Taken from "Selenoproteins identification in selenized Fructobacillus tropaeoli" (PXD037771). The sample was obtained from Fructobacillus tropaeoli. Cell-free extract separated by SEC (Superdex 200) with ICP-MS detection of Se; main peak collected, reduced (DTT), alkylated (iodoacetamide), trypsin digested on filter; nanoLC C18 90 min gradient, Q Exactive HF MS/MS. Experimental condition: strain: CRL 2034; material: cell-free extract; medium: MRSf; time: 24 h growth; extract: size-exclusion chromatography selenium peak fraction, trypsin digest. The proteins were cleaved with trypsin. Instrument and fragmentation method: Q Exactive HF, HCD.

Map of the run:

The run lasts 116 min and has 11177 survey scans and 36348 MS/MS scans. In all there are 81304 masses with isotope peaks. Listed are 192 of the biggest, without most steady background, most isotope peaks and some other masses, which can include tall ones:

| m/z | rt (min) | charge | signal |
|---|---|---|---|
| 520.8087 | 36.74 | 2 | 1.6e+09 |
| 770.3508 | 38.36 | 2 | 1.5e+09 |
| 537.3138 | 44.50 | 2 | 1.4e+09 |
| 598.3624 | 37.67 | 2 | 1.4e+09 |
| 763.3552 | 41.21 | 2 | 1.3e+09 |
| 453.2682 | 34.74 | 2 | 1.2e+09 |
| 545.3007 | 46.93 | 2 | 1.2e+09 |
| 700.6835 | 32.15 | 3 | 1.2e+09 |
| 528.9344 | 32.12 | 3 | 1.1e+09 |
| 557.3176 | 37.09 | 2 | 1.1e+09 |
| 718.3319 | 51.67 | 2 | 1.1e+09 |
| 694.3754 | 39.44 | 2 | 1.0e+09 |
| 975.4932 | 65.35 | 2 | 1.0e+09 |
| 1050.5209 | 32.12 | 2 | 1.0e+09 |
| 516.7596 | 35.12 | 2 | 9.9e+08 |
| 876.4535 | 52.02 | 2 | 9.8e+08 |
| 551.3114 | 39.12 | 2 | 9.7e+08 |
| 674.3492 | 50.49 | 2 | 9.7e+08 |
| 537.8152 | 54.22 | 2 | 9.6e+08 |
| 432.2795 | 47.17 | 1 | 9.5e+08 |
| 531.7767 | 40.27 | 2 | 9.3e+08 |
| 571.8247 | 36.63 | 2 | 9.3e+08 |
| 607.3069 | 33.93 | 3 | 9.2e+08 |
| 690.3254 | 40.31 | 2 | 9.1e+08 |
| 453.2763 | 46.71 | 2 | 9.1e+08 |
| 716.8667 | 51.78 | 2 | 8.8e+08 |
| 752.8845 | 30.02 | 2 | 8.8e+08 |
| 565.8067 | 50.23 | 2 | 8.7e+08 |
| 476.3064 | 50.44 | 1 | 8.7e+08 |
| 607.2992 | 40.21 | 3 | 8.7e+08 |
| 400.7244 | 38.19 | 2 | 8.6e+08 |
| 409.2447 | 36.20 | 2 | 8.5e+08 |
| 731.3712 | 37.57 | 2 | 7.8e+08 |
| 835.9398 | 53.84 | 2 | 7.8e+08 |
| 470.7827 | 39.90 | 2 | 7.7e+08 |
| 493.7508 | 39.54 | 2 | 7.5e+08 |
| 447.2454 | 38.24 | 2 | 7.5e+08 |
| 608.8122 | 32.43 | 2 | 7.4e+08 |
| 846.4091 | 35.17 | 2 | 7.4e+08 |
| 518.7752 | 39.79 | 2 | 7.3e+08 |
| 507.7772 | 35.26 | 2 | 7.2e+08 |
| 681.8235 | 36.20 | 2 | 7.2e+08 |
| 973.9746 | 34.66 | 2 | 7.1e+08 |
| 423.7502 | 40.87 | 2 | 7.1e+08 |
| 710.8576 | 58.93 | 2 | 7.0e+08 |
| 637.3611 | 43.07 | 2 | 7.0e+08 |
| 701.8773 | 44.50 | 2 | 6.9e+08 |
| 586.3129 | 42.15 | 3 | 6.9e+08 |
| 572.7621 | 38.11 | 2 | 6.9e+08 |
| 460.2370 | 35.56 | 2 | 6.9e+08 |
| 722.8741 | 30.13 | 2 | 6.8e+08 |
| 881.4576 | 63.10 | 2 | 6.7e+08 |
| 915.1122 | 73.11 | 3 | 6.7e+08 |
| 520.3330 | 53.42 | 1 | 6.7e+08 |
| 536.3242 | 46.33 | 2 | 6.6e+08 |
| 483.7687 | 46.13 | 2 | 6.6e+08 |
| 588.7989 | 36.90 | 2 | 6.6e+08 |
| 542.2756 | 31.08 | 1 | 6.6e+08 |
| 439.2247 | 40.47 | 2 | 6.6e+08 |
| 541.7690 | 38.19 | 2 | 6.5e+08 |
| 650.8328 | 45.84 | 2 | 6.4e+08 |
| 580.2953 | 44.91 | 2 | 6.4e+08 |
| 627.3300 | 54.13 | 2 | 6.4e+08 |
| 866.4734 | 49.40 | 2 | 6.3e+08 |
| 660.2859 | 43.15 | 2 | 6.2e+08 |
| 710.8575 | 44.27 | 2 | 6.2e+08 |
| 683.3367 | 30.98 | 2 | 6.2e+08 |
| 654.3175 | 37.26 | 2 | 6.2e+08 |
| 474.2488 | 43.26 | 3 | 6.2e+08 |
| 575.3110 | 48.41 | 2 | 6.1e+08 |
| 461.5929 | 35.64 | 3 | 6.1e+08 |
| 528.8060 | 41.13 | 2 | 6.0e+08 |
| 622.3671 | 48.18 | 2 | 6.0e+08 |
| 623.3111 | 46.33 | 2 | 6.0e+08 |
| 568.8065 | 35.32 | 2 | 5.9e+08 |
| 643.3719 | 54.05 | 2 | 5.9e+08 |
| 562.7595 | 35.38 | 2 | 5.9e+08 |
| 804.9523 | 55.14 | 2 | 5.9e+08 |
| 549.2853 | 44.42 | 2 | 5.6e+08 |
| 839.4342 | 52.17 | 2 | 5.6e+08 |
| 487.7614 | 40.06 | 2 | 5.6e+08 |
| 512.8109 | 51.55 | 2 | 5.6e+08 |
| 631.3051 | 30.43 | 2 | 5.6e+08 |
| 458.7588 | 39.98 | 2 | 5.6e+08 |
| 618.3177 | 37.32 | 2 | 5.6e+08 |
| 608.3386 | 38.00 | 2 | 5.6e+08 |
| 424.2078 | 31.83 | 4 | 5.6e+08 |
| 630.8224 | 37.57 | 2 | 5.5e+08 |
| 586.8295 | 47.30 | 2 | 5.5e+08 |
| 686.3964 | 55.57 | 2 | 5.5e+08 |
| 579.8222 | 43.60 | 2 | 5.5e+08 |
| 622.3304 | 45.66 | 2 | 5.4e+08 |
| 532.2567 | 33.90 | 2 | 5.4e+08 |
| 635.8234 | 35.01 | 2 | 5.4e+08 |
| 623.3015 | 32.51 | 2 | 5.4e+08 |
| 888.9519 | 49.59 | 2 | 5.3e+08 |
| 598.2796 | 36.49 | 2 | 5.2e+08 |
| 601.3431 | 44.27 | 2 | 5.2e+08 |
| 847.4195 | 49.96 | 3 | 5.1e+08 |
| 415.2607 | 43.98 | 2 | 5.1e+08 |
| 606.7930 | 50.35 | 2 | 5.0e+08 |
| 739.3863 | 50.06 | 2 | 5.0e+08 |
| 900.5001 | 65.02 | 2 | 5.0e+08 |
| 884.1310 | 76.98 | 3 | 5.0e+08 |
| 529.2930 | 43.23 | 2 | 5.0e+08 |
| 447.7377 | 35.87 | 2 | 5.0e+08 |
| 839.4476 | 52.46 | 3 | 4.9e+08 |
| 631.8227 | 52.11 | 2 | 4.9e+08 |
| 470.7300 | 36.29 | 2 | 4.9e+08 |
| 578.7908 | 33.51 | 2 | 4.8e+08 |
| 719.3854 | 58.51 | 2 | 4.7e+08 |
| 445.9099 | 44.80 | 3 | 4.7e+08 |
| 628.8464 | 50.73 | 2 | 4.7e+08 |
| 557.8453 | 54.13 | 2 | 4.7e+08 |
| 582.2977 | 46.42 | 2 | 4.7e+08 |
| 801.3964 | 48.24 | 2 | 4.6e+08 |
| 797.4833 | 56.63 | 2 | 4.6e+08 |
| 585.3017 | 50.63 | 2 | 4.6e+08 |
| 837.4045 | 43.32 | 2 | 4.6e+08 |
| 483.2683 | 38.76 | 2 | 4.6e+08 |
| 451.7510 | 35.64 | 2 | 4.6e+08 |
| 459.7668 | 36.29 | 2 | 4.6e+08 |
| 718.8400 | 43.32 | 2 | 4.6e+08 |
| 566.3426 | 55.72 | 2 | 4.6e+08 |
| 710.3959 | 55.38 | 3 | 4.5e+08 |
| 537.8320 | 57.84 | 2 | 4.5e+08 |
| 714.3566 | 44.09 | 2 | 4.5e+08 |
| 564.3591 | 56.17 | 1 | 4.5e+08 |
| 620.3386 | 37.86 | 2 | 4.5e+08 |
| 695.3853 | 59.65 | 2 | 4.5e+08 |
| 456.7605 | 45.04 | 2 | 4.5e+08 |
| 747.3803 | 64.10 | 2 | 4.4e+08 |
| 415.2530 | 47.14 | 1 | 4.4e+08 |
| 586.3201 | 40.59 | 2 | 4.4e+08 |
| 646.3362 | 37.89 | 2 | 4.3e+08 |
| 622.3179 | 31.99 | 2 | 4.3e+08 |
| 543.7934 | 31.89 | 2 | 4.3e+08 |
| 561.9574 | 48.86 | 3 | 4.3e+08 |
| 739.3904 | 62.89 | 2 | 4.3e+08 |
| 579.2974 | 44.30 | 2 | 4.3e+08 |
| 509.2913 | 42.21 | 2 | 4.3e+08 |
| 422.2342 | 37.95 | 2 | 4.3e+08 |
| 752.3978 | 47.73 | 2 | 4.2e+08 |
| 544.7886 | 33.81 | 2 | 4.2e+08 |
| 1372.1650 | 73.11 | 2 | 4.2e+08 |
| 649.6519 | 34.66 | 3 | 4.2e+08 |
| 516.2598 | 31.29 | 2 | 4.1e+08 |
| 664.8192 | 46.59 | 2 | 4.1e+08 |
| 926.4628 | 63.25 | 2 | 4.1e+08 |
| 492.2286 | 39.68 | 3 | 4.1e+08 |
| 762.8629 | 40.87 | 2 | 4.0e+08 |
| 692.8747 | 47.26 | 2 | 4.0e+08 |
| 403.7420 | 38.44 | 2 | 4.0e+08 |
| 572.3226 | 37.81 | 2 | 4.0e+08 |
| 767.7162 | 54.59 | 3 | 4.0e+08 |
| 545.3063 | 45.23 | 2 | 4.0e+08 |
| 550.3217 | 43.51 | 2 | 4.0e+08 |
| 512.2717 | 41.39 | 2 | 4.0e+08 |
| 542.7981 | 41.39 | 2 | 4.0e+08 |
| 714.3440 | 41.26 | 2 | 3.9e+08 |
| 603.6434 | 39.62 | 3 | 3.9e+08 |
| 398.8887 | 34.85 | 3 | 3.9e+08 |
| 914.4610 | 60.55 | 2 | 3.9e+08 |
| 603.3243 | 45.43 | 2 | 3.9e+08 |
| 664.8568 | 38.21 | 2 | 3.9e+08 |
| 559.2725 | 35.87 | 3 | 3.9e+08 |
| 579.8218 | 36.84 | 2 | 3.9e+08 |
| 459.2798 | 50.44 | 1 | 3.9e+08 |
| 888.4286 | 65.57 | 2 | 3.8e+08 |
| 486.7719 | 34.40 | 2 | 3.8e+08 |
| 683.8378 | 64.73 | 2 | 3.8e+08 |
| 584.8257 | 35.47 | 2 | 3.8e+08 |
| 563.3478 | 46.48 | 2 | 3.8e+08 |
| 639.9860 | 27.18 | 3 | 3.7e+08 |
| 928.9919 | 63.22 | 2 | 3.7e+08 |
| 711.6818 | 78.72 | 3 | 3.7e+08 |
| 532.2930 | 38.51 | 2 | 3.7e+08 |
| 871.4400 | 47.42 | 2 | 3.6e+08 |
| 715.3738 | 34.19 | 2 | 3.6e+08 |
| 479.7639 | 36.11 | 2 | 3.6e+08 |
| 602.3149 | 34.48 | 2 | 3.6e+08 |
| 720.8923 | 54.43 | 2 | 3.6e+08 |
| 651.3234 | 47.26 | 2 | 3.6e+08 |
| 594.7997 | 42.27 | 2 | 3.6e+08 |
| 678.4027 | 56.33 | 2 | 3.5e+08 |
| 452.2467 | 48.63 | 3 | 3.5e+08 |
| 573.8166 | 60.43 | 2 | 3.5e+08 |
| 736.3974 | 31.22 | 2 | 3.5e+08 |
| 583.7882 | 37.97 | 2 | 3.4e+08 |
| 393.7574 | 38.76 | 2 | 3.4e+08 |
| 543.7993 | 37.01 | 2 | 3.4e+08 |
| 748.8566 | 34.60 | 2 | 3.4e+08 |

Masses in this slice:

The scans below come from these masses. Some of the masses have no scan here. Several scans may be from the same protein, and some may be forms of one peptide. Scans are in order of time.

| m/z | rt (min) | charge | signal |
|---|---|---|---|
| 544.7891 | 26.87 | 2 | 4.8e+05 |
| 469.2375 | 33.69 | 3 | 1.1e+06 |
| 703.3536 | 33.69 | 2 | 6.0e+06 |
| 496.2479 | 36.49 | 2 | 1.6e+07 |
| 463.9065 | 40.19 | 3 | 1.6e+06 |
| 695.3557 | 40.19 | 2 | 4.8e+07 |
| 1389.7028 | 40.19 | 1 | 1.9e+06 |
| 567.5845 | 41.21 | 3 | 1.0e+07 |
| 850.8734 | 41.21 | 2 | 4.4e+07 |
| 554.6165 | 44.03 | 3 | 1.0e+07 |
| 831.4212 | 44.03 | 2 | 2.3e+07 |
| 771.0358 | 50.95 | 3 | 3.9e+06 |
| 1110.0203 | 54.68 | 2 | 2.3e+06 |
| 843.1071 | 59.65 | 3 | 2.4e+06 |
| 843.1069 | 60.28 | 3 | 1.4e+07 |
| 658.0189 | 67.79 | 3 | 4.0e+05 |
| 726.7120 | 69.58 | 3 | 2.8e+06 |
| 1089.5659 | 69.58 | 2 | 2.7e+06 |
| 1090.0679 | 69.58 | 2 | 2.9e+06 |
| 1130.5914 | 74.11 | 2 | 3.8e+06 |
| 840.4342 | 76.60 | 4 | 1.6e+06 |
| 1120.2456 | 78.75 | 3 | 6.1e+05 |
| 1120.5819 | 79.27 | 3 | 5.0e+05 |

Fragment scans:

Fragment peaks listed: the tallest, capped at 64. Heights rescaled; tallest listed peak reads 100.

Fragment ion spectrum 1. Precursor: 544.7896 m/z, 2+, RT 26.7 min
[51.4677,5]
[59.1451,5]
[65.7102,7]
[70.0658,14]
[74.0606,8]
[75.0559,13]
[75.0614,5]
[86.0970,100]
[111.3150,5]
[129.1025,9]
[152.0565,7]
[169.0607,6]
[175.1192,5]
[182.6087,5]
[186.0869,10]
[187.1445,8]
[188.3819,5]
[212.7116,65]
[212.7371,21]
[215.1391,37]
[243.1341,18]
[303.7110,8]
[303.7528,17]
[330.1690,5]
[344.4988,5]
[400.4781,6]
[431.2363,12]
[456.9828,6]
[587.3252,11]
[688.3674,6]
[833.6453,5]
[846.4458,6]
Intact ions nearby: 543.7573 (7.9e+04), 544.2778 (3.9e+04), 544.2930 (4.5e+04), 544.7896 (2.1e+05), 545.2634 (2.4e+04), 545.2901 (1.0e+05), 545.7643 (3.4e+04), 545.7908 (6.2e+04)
Interpreted peaks: T immonium = 74.06 | L/I immonium = 86.10 | y1 = 175.12 | int AGG = 186.09 | a2 = 215.14 | b2 = 243.13 | b3 = 330.17 | y5 = 431.24 | y7 = 587.33 | y8 = 688.37 | y10 = 846.45
Proposed peptide: IESATGVAAGGR
P(correct): 99%

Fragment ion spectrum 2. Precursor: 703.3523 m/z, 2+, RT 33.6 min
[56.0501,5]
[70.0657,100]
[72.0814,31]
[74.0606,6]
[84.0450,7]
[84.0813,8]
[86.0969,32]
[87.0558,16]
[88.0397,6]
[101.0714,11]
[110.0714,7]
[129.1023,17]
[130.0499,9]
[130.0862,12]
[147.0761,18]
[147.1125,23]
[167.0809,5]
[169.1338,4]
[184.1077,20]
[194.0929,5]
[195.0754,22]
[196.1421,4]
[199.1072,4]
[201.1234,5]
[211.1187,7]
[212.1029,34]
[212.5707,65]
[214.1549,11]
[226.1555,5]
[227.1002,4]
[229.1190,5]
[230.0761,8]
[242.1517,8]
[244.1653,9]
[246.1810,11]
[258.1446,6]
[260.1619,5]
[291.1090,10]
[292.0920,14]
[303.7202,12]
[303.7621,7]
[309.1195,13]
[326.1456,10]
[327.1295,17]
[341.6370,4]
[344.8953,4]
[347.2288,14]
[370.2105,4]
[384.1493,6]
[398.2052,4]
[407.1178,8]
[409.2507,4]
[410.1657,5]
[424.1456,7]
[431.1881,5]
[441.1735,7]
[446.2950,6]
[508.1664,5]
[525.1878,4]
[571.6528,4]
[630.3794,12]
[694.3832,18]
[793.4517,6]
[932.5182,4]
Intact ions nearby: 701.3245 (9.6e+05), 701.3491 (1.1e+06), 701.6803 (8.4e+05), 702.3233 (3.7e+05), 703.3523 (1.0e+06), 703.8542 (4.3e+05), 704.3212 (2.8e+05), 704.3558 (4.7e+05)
Interpreted peaks: P immonium = 70.07 | V immonium = 72.08 | T immonium = 74.06 | K-NH3 immonium = 84.08 | a1 = 87.06 | D immonium = 88.04 | y1-H2O = 129.10 | y1-NH3 = 130.09 | y1 = 147.11 | a2 = 184.11 | b2-H2O = 194.09 | b2-NH3 = 195.08 | int VT = 201.12 | b2 = 212.10 | int ND = 230.08 | y2 = 246.18 | b3-NH3 = 309.12 | b3 = 326.15 | int PND = 327.13 | y3 = 347.23 | b4-NH3 = 424.15 | b4 = 441.17 | y4 = 446.30 | y6-CH4SO = 630.38 | y6 = 694.38 | y7 = 793.45
Proposed peptide: NPNDTAVTM[Oxidation]VTVK
P(correct): 99%

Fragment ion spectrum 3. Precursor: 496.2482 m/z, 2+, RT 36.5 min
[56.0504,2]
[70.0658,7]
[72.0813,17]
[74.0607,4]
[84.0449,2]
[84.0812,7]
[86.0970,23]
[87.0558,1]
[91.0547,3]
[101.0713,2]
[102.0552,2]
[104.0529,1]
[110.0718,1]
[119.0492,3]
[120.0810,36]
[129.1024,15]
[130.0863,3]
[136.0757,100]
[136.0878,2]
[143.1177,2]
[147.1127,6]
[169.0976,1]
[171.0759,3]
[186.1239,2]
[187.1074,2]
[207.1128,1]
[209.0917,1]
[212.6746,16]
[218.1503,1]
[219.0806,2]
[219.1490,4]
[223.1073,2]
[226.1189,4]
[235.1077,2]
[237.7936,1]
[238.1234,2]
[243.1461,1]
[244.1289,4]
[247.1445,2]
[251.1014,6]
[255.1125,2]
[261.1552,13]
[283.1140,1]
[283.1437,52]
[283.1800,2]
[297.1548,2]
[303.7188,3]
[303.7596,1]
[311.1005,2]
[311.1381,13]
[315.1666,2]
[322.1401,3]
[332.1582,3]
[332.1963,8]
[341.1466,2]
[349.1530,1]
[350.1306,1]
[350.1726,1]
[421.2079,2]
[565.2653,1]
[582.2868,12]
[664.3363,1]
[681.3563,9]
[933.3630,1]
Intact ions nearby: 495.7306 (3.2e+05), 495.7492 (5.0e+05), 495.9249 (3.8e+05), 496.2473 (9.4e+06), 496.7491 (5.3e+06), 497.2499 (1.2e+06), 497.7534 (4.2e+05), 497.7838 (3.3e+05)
Interpreted peaks: V immonium = 72.08 | K-NH3 immonium = 84.08 | N immonium = 87.06 | F immonium = 120.08 | y1-H2O = 129.10 | y1-NH3 = 130.09 | Y immonium = 136.08 | y1 = 147.11 | int VS-H2O = 169.10 | int VS = 187.11 | int YA-CO = 207.11 | int FV-CO = 219.15 | int SY-CO = 223.11 | int YA = 235.11 | y2-H2O = 243.15 | y2-NH3 = 244.13 | int FV = 247.14 | int SY = 251.10 | y2 = 261.16 | a2 = 283.14 | b2 = 311.14 | y3-NH3 = 315.17 | int SYA = 322.14 | int VSY-H2O = 332.16 | y3 = 332.20 | int YAN = 349.15 | int VSY = 350.17 | int VSYA = 421.21 | y5-NH3 = 565.27 | y5 = 582.29 | y6 = 681.36
Proposed peptide: YFVSYANK
P(correct): 99%

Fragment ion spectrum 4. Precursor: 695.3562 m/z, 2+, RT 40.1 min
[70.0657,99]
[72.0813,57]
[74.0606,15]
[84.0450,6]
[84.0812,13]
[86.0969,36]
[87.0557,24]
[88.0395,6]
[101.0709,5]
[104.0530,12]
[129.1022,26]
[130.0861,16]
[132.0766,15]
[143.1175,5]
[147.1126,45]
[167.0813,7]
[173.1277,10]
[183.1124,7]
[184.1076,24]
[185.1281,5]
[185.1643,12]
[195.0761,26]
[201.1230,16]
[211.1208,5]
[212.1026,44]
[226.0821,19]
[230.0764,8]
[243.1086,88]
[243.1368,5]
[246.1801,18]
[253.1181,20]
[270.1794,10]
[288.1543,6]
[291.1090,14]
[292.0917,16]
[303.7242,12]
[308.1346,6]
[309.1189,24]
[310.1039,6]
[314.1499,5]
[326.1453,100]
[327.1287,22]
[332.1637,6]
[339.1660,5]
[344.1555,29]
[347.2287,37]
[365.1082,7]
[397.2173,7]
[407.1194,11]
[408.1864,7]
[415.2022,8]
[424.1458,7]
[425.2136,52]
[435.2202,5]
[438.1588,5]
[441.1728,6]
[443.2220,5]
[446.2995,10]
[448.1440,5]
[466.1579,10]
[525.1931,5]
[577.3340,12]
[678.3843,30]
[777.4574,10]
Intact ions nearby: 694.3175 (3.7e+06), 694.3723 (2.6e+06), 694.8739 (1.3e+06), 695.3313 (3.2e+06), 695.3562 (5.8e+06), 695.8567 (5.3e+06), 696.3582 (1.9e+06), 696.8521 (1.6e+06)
Compared with scan 2, this peptide measures about 15.99 Da lighter. Shared peaks include that scan's b2, b3, b4, y1, y2, y3 and y4. Moved by the same mass: that scan's y6 to 678.38, y7 to 777.46.
Interpreted peaks: P immonium = 70.07 | V immonium = 72.08 | T immonium = 74.06 | K-NH3 immonium = 84.08 | a1 = 87.06 | D immonium = 88.04 | M immonium = 104.05 | y1-H2O = 129.10 | y1-NH3 = 130.09 | y1 = 147.11 | int VT-CO = 173.13 | int VT-H2O = 183.11 | a2 = 184.11 | b2-NH3 = 195.08 | int VT = 201.12 | b2 = 212.10 | int ND = 230.08 | y2 = 246.18 | b3-H2O = 308.13 | b3-NH3 = 309.12 | int VTM-H2O = 314.15 | b3 = 326.15 | int PND = 327.13 | int VTM = 332.16 | y3 = 347.23 | b4-NH3 = 424.15 | b4 = 441.17 | y4 = 446.30 | b5-NH3 = 525.19 | y5 = 577.33 | y6 = 678.38 | y7 = 777.46
Proposed peptide: NPNDTAVTMVTVK
P(correct): 99%

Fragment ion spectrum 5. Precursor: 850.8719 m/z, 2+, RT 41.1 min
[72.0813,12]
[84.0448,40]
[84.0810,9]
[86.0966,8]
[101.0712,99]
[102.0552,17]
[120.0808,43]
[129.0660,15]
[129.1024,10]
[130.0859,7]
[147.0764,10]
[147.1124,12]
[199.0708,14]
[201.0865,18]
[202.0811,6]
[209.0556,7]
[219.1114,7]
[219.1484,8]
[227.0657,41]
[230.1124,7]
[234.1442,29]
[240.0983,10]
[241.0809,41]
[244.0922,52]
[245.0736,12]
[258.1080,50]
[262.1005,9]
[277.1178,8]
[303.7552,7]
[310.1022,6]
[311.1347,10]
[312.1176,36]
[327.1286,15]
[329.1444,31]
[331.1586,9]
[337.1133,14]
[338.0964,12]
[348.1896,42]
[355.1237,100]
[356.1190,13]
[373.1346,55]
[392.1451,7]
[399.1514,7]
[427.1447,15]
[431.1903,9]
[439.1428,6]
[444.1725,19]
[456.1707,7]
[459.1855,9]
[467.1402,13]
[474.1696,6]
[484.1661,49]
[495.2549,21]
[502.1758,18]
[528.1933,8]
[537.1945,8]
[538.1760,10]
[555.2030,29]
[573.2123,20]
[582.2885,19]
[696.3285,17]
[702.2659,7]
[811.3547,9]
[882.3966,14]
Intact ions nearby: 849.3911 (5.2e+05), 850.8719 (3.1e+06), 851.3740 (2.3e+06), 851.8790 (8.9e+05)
Interpreted peaks: V immonium = 72.08 | E-H2O immonium = 84.04 | K-NH3 immonium = 84.08 | Q immonium = 101.07 | a1 = 102.06 | F immonium = 120.08 | y1-H2O = 129.10 | y1-NH3 = 130.09 | y1 = 147.11 | int EA = 201.09 | int NS = 202.08 | int AF = 219.11 | b2-H2O = 227.07 | int QE-CO = 230.11 | y2 = 234.14 | int QE-H2O = 240.10 | int DQ = 244.09 | b2 = 245.07 | int QE = 258.11 | int QEA-H2O = 311.13 | int QEA = 329.14 | y3-NH3 = 331.16 | y3 = 348.19 | b3-H2O = 355.12 | b3 = 373.13 | int DQEA = 444.17 | b4-H2O = 484.17 | y4 = 495.25 | b4 = 502.18 | b5-H2O = 555.20 | b5 = 573.21 | y5 = 582.29 | y6 = 696.33 | b6-H2O = 702.27 | y7 = 811.35 | y8 = 882.40
Proposed peptide: EDQEAFVADNSFNSK
P(correct): 99%

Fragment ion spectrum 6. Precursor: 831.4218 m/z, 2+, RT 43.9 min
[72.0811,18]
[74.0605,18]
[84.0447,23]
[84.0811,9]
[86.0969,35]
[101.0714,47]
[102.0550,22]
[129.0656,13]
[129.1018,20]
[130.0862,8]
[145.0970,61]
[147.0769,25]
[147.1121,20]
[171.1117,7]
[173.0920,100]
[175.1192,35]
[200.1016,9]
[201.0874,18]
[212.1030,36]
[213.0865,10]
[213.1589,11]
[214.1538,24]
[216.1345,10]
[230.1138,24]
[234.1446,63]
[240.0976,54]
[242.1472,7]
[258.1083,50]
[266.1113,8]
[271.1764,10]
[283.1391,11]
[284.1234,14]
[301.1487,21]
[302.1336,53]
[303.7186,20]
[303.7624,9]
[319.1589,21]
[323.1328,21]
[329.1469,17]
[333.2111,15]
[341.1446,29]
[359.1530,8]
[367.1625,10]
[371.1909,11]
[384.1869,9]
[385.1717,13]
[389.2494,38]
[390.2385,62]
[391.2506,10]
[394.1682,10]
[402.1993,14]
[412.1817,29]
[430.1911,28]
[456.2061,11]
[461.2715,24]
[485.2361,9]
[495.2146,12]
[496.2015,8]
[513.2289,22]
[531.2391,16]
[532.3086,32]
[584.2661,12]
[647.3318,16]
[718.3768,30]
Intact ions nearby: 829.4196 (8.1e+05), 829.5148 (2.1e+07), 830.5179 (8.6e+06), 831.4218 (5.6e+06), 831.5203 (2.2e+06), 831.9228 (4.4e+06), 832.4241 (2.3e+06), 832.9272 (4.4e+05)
Interpreted peaks: V immonium = 72.08 | a1 = 74.06 | E-H2O immonium = 84.04 | K-NH3 immonium = 84.08 | L/I immonium = 86.10 | Q immonium = 101.07 | E immonium = 102.06 | int AG = 129.07 | y1-H2O = 129.10 | y1-NH3 = 130.09 | a2 = 145.10 | y1 = 147.11 | b2 = 173.09 | int AQ = 200.10 | int AE = 201.09 | int QT-H2O = 212.10 | y2-H2O = 216.13 | int QT = 230.11 | y2 = 234.14 | int EQ-H2O = 240.10 | int EQ = 258.11 | int QTA-H2O = 283.14 | b3-H2O = 284.12 | int QTA = 301.15 | b3 = 302.13 | int AEQ = 329.15 | y3 = 333.21 | int EQT-H2O = 341.14 | int EQT = 359.15 | int IADA = 371.19 | y4 = 390.24 | a4 = 402.20 | b4-H2O = 412.18 | b4 = 430.19 | y5 = 461.27 | b5-H2O = 513.23 | b5 = 531.24 | y6 = 532.31 | b6-H2O = 584.27 | y7 = 647.33 | y8 = 718.38
Proposed peptide: TAEQTAQTIADAAGVSK
P(correct): 99%

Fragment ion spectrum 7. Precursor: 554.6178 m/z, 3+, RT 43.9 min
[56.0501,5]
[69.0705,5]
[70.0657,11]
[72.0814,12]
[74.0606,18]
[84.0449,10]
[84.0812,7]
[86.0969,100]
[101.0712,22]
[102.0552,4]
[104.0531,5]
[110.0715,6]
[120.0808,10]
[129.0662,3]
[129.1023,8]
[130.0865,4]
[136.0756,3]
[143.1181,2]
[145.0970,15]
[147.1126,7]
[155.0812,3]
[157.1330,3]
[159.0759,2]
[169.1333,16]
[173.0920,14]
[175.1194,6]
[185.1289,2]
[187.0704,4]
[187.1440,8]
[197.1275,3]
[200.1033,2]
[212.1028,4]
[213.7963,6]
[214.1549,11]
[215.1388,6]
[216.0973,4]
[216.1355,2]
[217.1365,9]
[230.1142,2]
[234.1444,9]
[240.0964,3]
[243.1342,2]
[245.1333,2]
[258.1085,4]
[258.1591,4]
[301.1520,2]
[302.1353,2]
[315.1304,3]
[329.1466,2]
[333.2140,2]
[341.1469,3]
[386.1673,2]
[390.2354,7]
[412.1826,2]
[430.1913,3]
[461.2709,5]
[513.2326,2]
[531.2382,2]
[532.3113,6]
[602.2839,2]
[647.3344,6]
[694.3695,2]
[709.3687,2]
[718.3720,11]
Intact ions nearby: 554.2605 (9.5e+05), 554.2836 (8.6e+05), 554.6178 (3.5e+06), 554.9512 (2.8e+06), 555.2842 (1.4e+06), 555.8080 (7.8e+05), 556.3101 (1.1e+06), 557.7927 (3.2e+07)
The same neutral mass as scan 6, in a different charge state and at about the same time. Shared peaks include that scan's y1, y2, y3, y4, y5, y6, y7 and y8.
Interpreted peaks: V immonium = 72.08 | y1²⁺ = 74.06 | E-H2O immonium = 84.04 | K-NH3 immonium = 84.08 | L/I immonium = 86.10 | Q immonium = 101.07 | E immonium = 102.06 | int AG = 129.07 | y1-H2O = 129.10 | y1-NH3 = 130.09 | a2 = 145.10 | y1 = 147.11 | b2-H2O = 155.08 | int IA-CO = 157.13 | int AD-CO = 159.08 | b2 = 173.09 | int IA = 185.13 | int AD = 187.07 | int TI-CO = 187.14 | int TI-H2O = 197.13 | int AQ = 200.10 | int QT-H2O = 212.10 | int TI = 215.14 | y2-H2O = 216.14 | int QT = 230.11 | y2 = 234.14 | int EQ-H2O = 240.10 | int EQ = 258.11 | int QTA = 301.15 | b3 = 302.14 | int DAAG = 315.13 | int AEQ = 329.15 | y3 = 333.21 | y4 = 390.24 | b4-H2O = 412.18 | b4 = 430.19 | y5 = 461.27 | b5-H2O = 513.23 | b5 = 531.24 | y6 = 532.31 | b6 = 602.28 | y7 = 647.33 | y8 = 718.37
Proposed peptide: TAEQTAQTIADAAGVSK
P(correct): 99%

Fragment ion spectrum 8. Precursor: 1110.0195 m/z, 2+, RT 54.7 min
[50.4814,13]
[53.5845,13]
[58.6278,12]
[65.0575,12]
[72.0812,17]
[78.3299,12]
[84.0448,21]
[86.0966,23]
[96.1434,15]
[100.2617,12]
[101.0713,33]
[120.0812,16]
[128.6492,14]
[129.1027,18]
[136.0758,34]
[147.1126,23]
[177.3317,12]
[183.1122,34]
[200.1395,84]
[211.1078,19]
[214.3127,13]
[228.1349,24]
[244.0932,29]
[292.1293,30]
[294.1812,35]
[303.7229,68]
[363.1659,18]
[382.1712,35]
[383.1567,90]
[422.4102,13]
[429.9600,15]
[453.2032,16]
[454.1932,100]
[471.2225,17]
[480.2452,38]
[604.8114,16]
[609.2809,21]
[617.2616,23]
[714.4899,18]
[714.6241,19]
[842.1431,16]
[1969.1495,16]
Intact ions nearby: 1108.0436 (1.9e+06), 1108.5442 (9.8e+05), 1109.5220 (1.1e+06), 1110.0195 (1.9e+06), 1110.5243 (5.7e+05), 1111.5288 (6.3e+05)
Interpreted peaks: no assignments
Proposed peptide: none found

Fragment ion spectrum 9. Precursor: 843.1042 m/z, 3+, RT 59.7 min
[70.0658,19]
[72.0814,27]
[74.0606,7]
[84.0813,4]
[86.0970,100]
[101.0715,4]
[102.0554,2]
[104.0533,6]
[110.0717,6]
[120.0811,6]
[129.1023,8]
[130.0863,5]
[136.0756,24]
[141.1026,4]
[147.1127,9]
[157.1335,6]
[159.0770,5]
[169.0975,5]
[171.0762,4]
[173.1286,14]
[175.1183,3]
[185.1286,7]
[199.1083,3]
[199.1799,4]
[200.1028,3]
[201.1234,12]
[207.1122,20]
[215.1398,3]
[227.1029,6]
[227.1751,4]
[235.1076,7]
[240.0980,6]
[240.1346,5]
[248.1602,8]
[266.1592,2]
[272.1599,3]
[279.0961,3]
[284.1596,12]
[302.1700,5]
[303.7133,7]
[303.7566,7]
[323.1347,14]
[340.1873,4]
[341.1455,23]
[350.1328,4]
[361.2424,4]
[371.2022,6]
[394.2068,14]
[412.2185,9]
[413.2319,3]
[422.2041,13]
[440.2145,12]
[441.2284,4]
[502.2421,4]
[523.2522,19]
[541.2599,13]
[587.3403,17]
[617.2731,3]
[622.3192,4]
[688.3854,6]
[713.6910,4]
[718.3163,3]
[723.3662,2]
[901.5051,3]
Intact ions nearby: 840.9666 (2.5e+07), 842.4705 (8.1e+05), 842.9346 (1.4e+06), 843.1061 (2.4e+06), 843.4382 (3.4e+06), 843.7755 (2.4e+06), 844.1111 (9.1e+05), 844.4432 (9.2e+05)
Interpreted peaks: P immonium = 70.07 | V immonium = 72.08 | y1²⁺ = 74.06 | K-NH3 immonium = 84.08 | L/I immonium = 86.10 | E immonium = 102.06 | H immonium = 110.07 | y1-H2O = 129.10 | y1-NH3 = 130.09 | Y immonium = 136.08 | y1 = 147.11 | int LA-CO = 157.13 | int AS = 159.08 | int SL-CO = 173.13 | int LA = 185.13 | int TP = 199.11 | int LL-CO = 199.18 | int SL = 201.12 | a2 = 207.11 | int LT = 215.14 | int PE = 227.10 | int LL = 227.18 | b2 = 235.11 | y2 = 248.16 | int LAS = 272.16 | int YN[Deamidated] = 279.10 | int LTS-H2O = 284.16 | int LTS = 302.17 | int PEL = 340.19 | b3 = 350.13 | y3 = 361.24 | y5 = 587.34 | y6 = 688.39 | y9 = 901.51
Proposed peptide: AYN[Deamidated]GGSVHGPLTSLLASGGVTPELTK
P(correct): 45%

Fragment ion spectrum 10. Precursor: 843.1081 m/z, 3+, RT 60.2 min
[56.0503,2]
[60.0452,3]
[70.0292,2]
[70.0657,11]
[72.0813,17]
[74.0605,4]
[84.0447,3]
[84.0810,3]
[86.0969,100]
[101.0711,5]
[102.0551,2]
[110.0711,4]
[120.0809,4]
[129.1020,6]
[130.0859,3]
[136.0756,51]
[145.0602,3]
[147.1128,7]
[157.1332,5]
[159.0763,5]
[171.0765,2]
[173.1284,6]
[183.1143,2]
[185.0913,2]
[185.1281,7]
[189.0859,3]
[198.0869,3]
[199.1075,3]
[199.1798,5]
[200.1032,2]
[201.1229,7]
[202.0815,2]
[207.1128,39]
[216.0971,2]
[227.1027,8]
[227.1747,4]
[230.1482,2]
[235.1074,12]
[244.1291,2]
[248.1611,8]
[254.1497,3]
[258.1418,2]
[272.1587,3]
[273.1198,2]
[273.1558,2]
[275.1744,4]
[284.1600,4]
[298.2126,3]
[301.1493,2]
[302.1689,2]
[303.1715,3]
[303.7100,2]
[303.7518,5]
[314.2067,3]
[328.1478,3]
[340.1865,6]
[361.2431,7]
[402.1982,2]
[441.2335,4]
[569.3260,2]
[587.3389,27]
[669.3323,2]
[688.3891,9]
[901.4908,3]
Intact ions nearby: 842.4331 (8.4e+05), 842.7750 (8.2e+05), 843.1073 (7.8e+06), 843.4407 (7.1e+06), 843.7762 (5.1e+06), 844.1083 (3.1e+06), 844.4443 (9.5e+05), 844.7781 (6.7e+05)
Interpreted peaks: S immonium = 60.05 | P immonium = 70.07 | V immonium = 72.08 | y1²⁺ = 74.06 | E-H2O immonium = 84.04 | K-NH3 immonium = 84.08 | L/I immonium = 86.10 | E immonium = 102.06 | H immonium = 110.07 | y1-H2O = 129.10 | y1-NH3 = 130.09 | Y immonium = 136.08 | int GS = 145.06 | y1 = 147.11 | int LA-CO = 157.13 | int AS = 159.08 | int TS-H2O = 171.08 | int SL-CO = 173.13 | int SL-H2O = 183.11 | int LA = 185.13 | int TS = 189.09 | int ASG-H2O = 198.09 | int TP = 199.11 | int LL-CO = 199.18 | int SL = 201.12 | int GGS = 202.08 | a2 = 207.11 | int ASG = 216.10 | int PE = 227.10 | int LL = 227.17 | y2-H2O = 230.15 | b2 = 235.11 | int GSV = 244.13 | y2 = 248.16 | int LAS-H2O = 254.15 | int LAS = 272.16 | int ASGG = 273.12 | int LTS-H2O = 284.16 | int LLA = 298.21 | int GGSV = 301.15 | int LTS = 302.17 | int SLL = 314.21 | int TPE = 328.15 | int PEL = 340.19 | y3 = 361.24 | int TPEL = 441.23 | y5-H2O = 569.33 | y5 = 587.34 | b14-H2O²⁺ = 669.33 | y6 = 688.39 | y9 = 901.49
Proposed peptide: AYN[Deamidated]GGSVHGPLTSLLASGGVTPELTK
P(correct): 50%

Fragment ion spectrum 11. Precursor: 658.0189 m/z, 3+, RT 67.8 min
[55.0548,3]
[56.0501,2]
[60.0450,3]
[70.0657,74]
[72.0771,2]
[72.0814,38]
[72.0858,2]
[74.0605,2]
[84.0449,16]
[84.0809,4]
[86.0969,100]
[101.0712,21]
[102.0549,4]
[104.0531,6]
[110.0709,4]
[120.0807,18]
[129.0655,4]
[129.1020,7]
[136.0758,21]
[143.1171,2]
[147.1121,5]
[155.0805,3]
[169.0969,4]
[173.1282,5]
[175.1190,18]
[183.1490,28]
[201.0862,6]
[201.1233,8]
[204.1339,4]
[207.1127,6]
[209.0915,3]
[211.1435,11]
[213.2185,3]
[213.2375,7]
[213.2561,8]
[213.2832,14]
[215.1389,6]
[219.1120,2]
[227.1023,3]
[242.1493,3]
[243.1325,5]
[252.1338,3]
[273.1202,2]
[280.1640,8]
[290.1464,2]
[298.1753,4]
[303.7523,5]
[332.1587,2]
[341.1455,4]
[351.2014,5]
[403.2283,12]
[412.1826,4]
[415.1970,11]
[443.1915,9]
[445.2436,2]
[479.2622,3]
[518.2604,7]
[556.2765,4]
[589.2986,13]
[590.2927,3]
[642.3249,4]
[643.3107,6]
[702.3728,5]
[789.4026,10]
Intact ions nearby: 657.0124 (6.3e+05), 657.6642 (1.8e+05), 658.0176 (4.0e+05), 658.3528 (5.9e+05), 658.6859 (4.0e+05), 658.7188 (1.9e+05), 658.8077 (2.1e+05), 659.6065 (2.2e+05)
Interpreted peaks: S immonium = 60.05 | P immonium = 70.07 | E-H2O immonium = 84.04 | L/I immonium = 86.10 | Q immonium = 101.07 | a1 = 102.05 | Y immonium = 136.08 | int PA = 169.10 | int LS-CO = 173.13 | y1 = 175.12 | int PI-CO = 183.15 | int LS = 201.12 | b2-H2O = 209.09 | int PI = 211.14 | b2 = 227.10 | int LQ = 242.15 | y2-NH3 = 273.12 | int PIS-H2O = 280.16 | y2 = 290.15 | int PIS = 298.18 | int PAY = 332.16 | y3 = 403.23 | b4-H2O = 443.19 | int PAYL = 445.24 | y4 = 518.26 | b5-H2O = 556.28 | y5 = 589.30 | b6-H2O = 643.31 | y6 = 702.37 | y7 = 789.40
Proposed peptide: EPAYLSLQAPISLADLDR
P(correct): 90%

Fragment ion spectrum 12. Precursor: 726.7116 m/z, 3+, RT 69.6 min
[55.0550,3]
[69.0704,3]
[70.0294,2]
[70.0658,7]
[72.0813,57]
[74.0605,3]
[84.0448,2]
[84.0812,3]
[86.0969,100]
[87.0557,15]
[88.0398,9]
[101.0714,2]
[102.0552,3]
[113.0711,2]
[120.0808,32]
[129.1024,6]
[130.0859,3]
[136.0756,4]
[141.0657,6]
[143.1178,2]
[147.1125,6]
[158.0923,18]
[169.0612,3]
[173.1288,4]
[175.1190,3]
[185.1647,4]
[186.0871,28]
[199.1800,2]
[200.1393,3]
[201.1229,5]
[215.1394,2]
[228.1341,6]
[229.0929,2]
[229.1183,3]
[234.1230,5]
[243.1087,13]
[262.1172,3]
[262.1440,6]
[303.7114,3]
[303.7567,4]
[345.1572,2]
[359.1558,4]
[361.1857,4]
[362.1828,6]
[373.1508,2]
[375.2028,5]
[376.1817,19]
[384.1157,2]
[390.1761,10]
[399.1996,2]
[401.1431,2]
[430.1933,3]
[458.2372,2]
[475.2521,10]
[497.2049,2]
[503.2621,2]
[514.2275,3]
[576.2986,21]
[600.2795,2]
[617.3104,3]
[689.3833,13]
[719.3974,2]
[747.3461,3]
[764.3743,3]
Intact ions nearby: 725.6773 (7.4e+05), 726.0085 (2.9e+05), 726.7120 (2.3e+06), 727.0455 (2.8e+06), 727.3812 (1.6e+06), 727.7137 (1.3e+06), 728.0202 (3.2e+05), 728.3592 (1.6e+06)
Interpreted peaks: V immonium = 72.08 | y1²⁺ = 74.06 | K-NH3 immonium = 84.08 | L/I immonium = 86.10 | a1 = 87.06 | D immonium = 88.04 | F immonium = 120.08 | y1-H2O = 129.10 | y1-NH3 = 130.09 | y1 = 147.11 | a2 = 158.09 | b2-NH3 = 169.06 | int TV-CO = 173.13 | b2 = 186.09 | int IN-CO = 200.14 | int TV = 201.12 | int IT = 215.14 | int IN = 228.13 | int NN = 229.09 | int ID = 229.12 | int NF-CO = 234.12 | b3 = 243.11 | int NF = 262.12 | y2 = 262.14 | y3-NH3 = 359.16 | int NFV = 361.19 | a4 = 362.18 | b4-NH3 = 373.15 | int FIN = 375.20 | y3 = 376.18 | b4 = 390.18 | int GNNL = 399.20 | int DGNN = 401.14 | int TVND = 430.19 | y4 = 475.25 | b5 = 503.26 | y5 = 576.30 | b6-NH3 = 600.28 | b6 = 617.31 | y6 = 689.38 | b7-NH3 = 747.35 | b7 = 764.37
Proposed peptide: NAGFINFVIDGNNLITVNDK
P(correct): 99%

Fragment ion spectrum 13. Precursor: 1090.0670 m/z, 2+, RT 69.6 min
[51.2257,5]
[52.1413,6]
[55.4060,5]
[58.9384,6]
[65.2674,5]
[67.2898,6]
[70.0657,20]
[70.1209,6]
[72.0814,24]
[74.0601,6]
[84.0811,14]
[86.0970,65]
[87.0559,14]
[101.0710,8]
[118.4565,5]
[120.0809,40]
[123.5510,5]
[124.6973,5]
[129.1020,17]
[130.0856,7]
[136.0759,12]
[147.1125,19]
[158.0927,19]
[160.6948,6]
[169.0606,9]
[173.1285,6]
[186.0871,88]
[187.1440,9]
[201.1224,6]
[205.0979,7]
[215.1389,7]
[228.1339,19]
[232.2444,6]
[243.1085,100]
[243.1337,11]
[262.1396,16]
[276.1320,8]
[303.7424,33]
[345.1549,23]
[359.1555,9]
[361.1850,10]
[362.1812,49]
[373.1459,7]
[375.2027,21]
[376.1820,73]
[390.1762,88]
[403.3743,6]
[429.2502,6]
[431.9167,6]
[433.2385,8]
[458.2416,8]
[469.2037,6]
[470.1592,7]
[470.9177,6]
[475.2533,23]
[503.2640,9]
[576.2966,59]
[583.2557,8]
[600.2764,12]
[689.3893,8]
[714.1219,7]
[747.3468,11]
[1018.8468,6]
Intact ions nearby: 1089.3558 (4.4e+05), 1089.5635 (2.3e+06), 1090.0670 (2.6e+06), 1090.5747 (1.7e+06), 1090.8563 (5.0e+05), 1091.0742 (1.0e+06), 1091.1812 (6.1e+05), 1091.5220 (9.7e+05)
Interpreted peaks: V immonium = 72.08 | T immonium = 74.06 | K-NH3 immonium = 84.08 | L/I immonium = 86.10 | a1 = 87.06 | F immonium = 120.08 | y1-H2O = 129.10 | y1-NH3 = 130.09 | y1 = 147.11 | a2 = 158.09 | b2-NH3 = 169.06 | int TV-CO = 173.13 | b2 = 186.09 | int IT-CO = 187.14 | int TV = 201.12 | int GF = 205.10 | int IT = 215.14 | int IN = 228.13 | b3 = 243.11 | y2 = 262.14 | int AGF = 276.13 | y3-NH3 = 359.16 | int NFV = 361.19 | a4 = 362.18 | b4-NH3 = 373.15 | int FIN = 375.20 | y3 = 376.18 | b4 = 390.18 | y4 = 475.25 | b5 = 503.26 | y5 = 576.30 | b6-NH3 = 600.28 | b7-NH3 = 747.35
Proposed peptide: NAGFINFVIDGNNLITVNDK picked at isotope +1
P(correct): 98%

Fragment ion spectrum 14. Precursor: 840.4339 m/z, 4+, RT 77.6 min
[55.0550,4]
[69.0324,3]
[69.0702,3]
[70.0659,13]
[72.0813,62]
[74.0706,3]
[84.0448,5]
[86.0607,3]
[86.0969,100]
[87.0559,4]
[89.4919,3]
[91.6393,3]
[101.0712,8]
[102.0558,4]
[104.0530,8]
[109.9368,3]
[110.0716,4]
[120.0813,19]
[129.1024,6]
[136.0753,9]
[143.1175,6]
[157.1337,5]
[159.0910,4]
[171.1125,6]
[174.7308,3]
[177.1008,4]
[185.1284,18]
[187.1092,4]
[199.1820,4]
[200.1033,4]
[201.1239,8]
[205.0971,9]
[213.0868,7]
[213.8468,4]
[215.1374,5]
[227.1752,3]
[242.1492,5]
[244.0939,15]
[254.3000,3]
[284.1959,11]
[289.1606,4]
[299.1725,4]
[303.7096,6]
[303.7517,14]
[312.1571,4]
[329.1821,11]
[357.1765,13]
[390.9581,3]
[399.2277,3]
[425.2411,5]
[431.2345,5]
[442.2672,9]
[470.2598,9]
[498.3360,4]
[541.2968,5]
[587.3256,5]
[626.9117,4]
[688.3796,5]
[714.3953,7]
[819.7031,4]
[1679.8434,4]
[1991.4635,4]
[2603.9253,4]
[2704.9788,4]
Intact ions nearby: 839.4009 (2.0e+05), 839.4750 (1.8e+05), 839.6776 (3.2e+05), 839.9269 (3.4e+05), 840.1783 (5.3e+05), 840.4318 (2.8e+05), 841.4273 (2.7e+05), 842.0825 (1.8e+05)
Interpreted peaks: V immonium = 72.08 | E-H2O immonium = 84.04 | L/I immonium = 86.10 | N immonium = 87.06 | E immonium = 102.06 | F immonium = 120.08 | int AV-CO = 143.12 | a2 = 157.13 | int AV = 171.11 | b2 = 185.13 | int AGA = 200.10 | int TL = 215.14 | int LAG = 242.15 | b3 = 284.20 | y3 = 289.16 | int AGAV = 299.17 | int AVGT = 329.18 | y5 = 431.23 | y7 = 587.33 | y8 = 688.38
Proposed peptide: ALVVDTFTTTLAGAVGTSNTTTFIESATGVAAGGR picked at isotope +1
P(correct): 50%
Competing matches: ALVVDTFTTTLAGAVGTSN[Deamidated]TTTFIESATGVAAGGR [10%]

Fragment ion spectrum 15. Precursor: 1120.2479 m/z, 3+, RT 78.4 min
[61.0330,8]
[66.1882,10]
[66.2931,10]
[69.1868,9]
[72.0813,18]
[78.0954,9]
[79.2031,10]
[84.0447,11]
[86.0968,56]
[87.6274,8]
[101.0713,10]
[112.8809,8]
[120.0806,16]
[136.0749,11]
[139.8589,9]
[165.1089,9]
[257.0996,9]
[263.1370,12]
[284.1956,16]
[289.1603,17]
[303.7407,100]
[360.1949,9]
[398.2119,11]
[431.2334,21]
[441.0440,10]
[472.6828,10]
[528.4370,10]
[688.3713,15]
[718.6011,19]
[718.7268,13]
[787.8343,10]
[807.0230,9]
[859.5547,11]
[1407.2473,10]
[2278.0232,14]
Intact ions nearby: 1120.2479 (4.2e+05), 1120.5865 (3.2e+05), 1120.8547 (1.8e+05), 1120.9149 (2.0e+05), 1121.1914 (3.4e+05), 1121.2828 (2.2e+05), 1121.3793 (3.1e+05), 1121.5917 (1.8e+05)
Interpreted peaks: V immonium = 72.08 | E-H2O immonium = 84.04 | L/I immonium = 86.10 | F immonium = 120.08 | b3 = 284.20 | y3 = 289.16 | y4 = 360.19 | y5 = 431.23 | y8 = 688.37
Proposed peptide: ALVVDTFTTTLAGAVGTSNTTTFIESATGVAAGGR picked at isotope +1
P(correct): 60%

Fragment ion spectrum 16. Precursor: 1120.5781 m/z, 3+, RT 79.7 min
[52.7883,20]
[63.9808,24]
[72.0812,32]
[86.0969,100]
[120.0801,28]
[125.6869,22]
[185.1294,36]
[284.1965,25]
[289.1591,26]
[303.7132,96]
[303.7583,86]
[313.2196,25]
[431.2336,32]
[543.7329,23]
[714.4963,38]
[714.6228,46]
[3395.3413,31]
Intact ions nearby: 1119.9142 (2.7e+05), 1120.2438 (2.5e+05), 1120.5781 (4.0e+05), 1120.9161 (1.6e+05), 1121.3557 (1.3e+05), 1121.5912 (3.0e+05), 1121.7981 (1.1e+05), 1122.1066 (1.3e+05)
Interpreted peaks: V immonium = 72.08 | L/I immonium = 86.10 | F immonium = 120.08 | b2 = 185.13 | b3 = 284.20 | y3 = 289.16 | y5 = 431.23
Proposed peptide: ALVVDTFTTTLAGAVGTSNTTTFIESATGVAAGGR picked at isotope +2
P(correct): 55%

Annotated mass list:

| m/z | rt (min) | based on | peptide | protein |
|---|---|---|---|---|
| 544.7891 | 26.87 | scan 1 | IESATGVAAGGR | Nucleobase:cation symporter 2 ( NCS2) family (NCS2) (A0A3F3GY32) |
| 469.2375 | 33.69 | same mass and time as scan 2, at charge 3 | NPNDTAVTM[Oxidation]VTVK | Flagellum-specific peptidoglycan hydrolase FlgJ (FlgJ) (A0ABM9MZM7) |
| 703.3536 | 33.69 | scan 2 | NPNDTAVTM[Oxidation]VTVK | Flagellum-specific peptidoglycan hydrolase FlgJ (FlgJ) (A0ABM9MZM7) |
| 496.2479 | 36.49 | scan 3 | YFVSYANK | Flagellum-specific peptidoglycan hydrolase FlgJ (FlgJ) (A0ABM9MZM7) |
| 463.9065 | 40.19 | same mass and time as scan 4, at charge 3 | NPNDTAVTMVTVK | Flagellum-specific peptidoglycan hydrolase FlgJ (FlgJ) (A0ABM9MZM7) |
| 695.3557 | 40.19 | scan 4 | NPNDTAVTMVTVK | Flagellum-specific peptidoglycan hydrolase FlgJ (FlgJ) (A0ABM9MZM7) |
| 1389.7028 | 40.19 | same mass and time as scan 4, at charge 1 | NPNDTAVTMVTVK | Flagellum-specific peptidoglycan hydrolase FlgJ (FlgJ) (A0ABM9MZM7) |
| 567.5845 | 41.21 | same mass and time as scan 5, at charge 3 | EDQEAFVADNSFNSK | Nucleobase:cation symporter 2 ( NCS2) family (NCS2) (A0A3F3GY32) |
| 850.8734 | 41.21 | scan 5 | EDQEAFVADNSFNSK | Nucleobase:cation symporter 2 ( NCS2) family (NCS2) (A0A3F3GY32) |
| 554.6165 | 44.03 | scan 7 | TAEQTAQTIADAAGVSK | Flagellum-specific peptidoglycan hydrolase FlgJ (FlgJ) (A0ABM9MZM7) |
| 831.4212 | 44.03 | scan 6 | TAEQTAQTIADAAGVSK | Flagellum-specific peptidoglycan hydrolase FlgJ (FlgJ) (A0ABM9MZM7) |
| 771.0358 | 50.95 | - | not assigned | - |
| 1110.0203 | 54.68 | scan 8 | not assigned | - |
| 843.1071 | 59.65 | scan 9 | AYN[Deamidated]GGSVHGPLTSLLASGGVTPELTK (only a guess) | Nucleobase:cation symporter 2 ( NCS2) family (NCS2) (A0A3F3GY32), if the peptide is right |
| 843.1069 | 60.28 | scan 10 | AYN[Deamidated]GGSVHGPLTSLLASGGVTPELTK (only a guess) | Nucleobase:cation symporter 2 ( NCS2) family (NCS2) (A0A3F3GY32), if the peptide is right |
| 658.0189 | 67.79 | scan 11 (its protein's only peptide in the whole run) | EPAYLSLQAPISLADLDR | Replication initiation and membrane attachment protein DnaB (DnaB2) (A0ABN9YX56) (rests on one peptide) |
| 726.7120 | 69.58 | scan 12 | NAGFINFVIDGNNLITVNDK | Nucleobase:cation symporter 2 ( NCS2) family (NCS2) (A0A3F3GY32) |
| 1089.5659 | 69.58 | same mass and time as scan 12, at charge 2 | NAGFINFVIDGNNLITVNDK | Nucleobase:cation symporter 2 ( NCS2) family (NCS2) (A0A3F3GY32) |
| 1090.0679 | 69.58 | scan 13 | NAGFINFVIDGNNLITVNDK picked at isotope +1 | Nucleobase:cation symporter 2 ( NCS2) family (NCS2) (A0A3F3GY32) |
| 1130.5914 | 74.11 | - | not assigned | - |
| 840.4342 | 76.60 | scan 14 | ALVVDTFTTTLAGAVGTSNTTTFIESATGVAAGGR picked at isotope +1 (uncertain) | Nucleobase:cation symporter 2 ( NCS2) family (NCS2) (A0A3F3GY32), if the peptide is right |
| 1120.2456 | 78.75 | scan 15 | ALVVDTFTTTLAGAVGTSNTTTFIESATGVAAGGR picked at isotope +1 (uncertain) | Nucleobase:cation symporter 2 ( NCS2) family (NCS2) (A0A3F3GY32), if the peptide is right |
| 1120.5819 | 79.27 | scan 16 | ALVVDTFTTTLAGAVGTSNTTTFIESATGVAAGGR picked at isotope +2 (uncertain) | Nucleobase:cation symporter 2 ( NCS2) family (NCS2) (A0A3F3GY32), if the peptide is right |

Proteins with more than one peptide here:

- Scans 1, 5, 12 and 13: 3 peptides of Nucleobase:cation symporter 2 ( NCS2) family (NCS2) (FTRO_0021540, A0A3F3GY32). These scans cover residues 149-168, 314-328 and 355-366 of its 483 residues. Scans 9, 10, 14, 15 and 16 may belong here too.
- Scans 2, 3, 4, 6 and 7: 3 peptides of Flagellum-specific peptidoglycan hydrolase FlgJ (FlgJ) (R53137_KAKDMLNK_01334, A0ABM9MZM7). These scans cover residues 48-60, 83-90 and 138-154 of its 405 residues.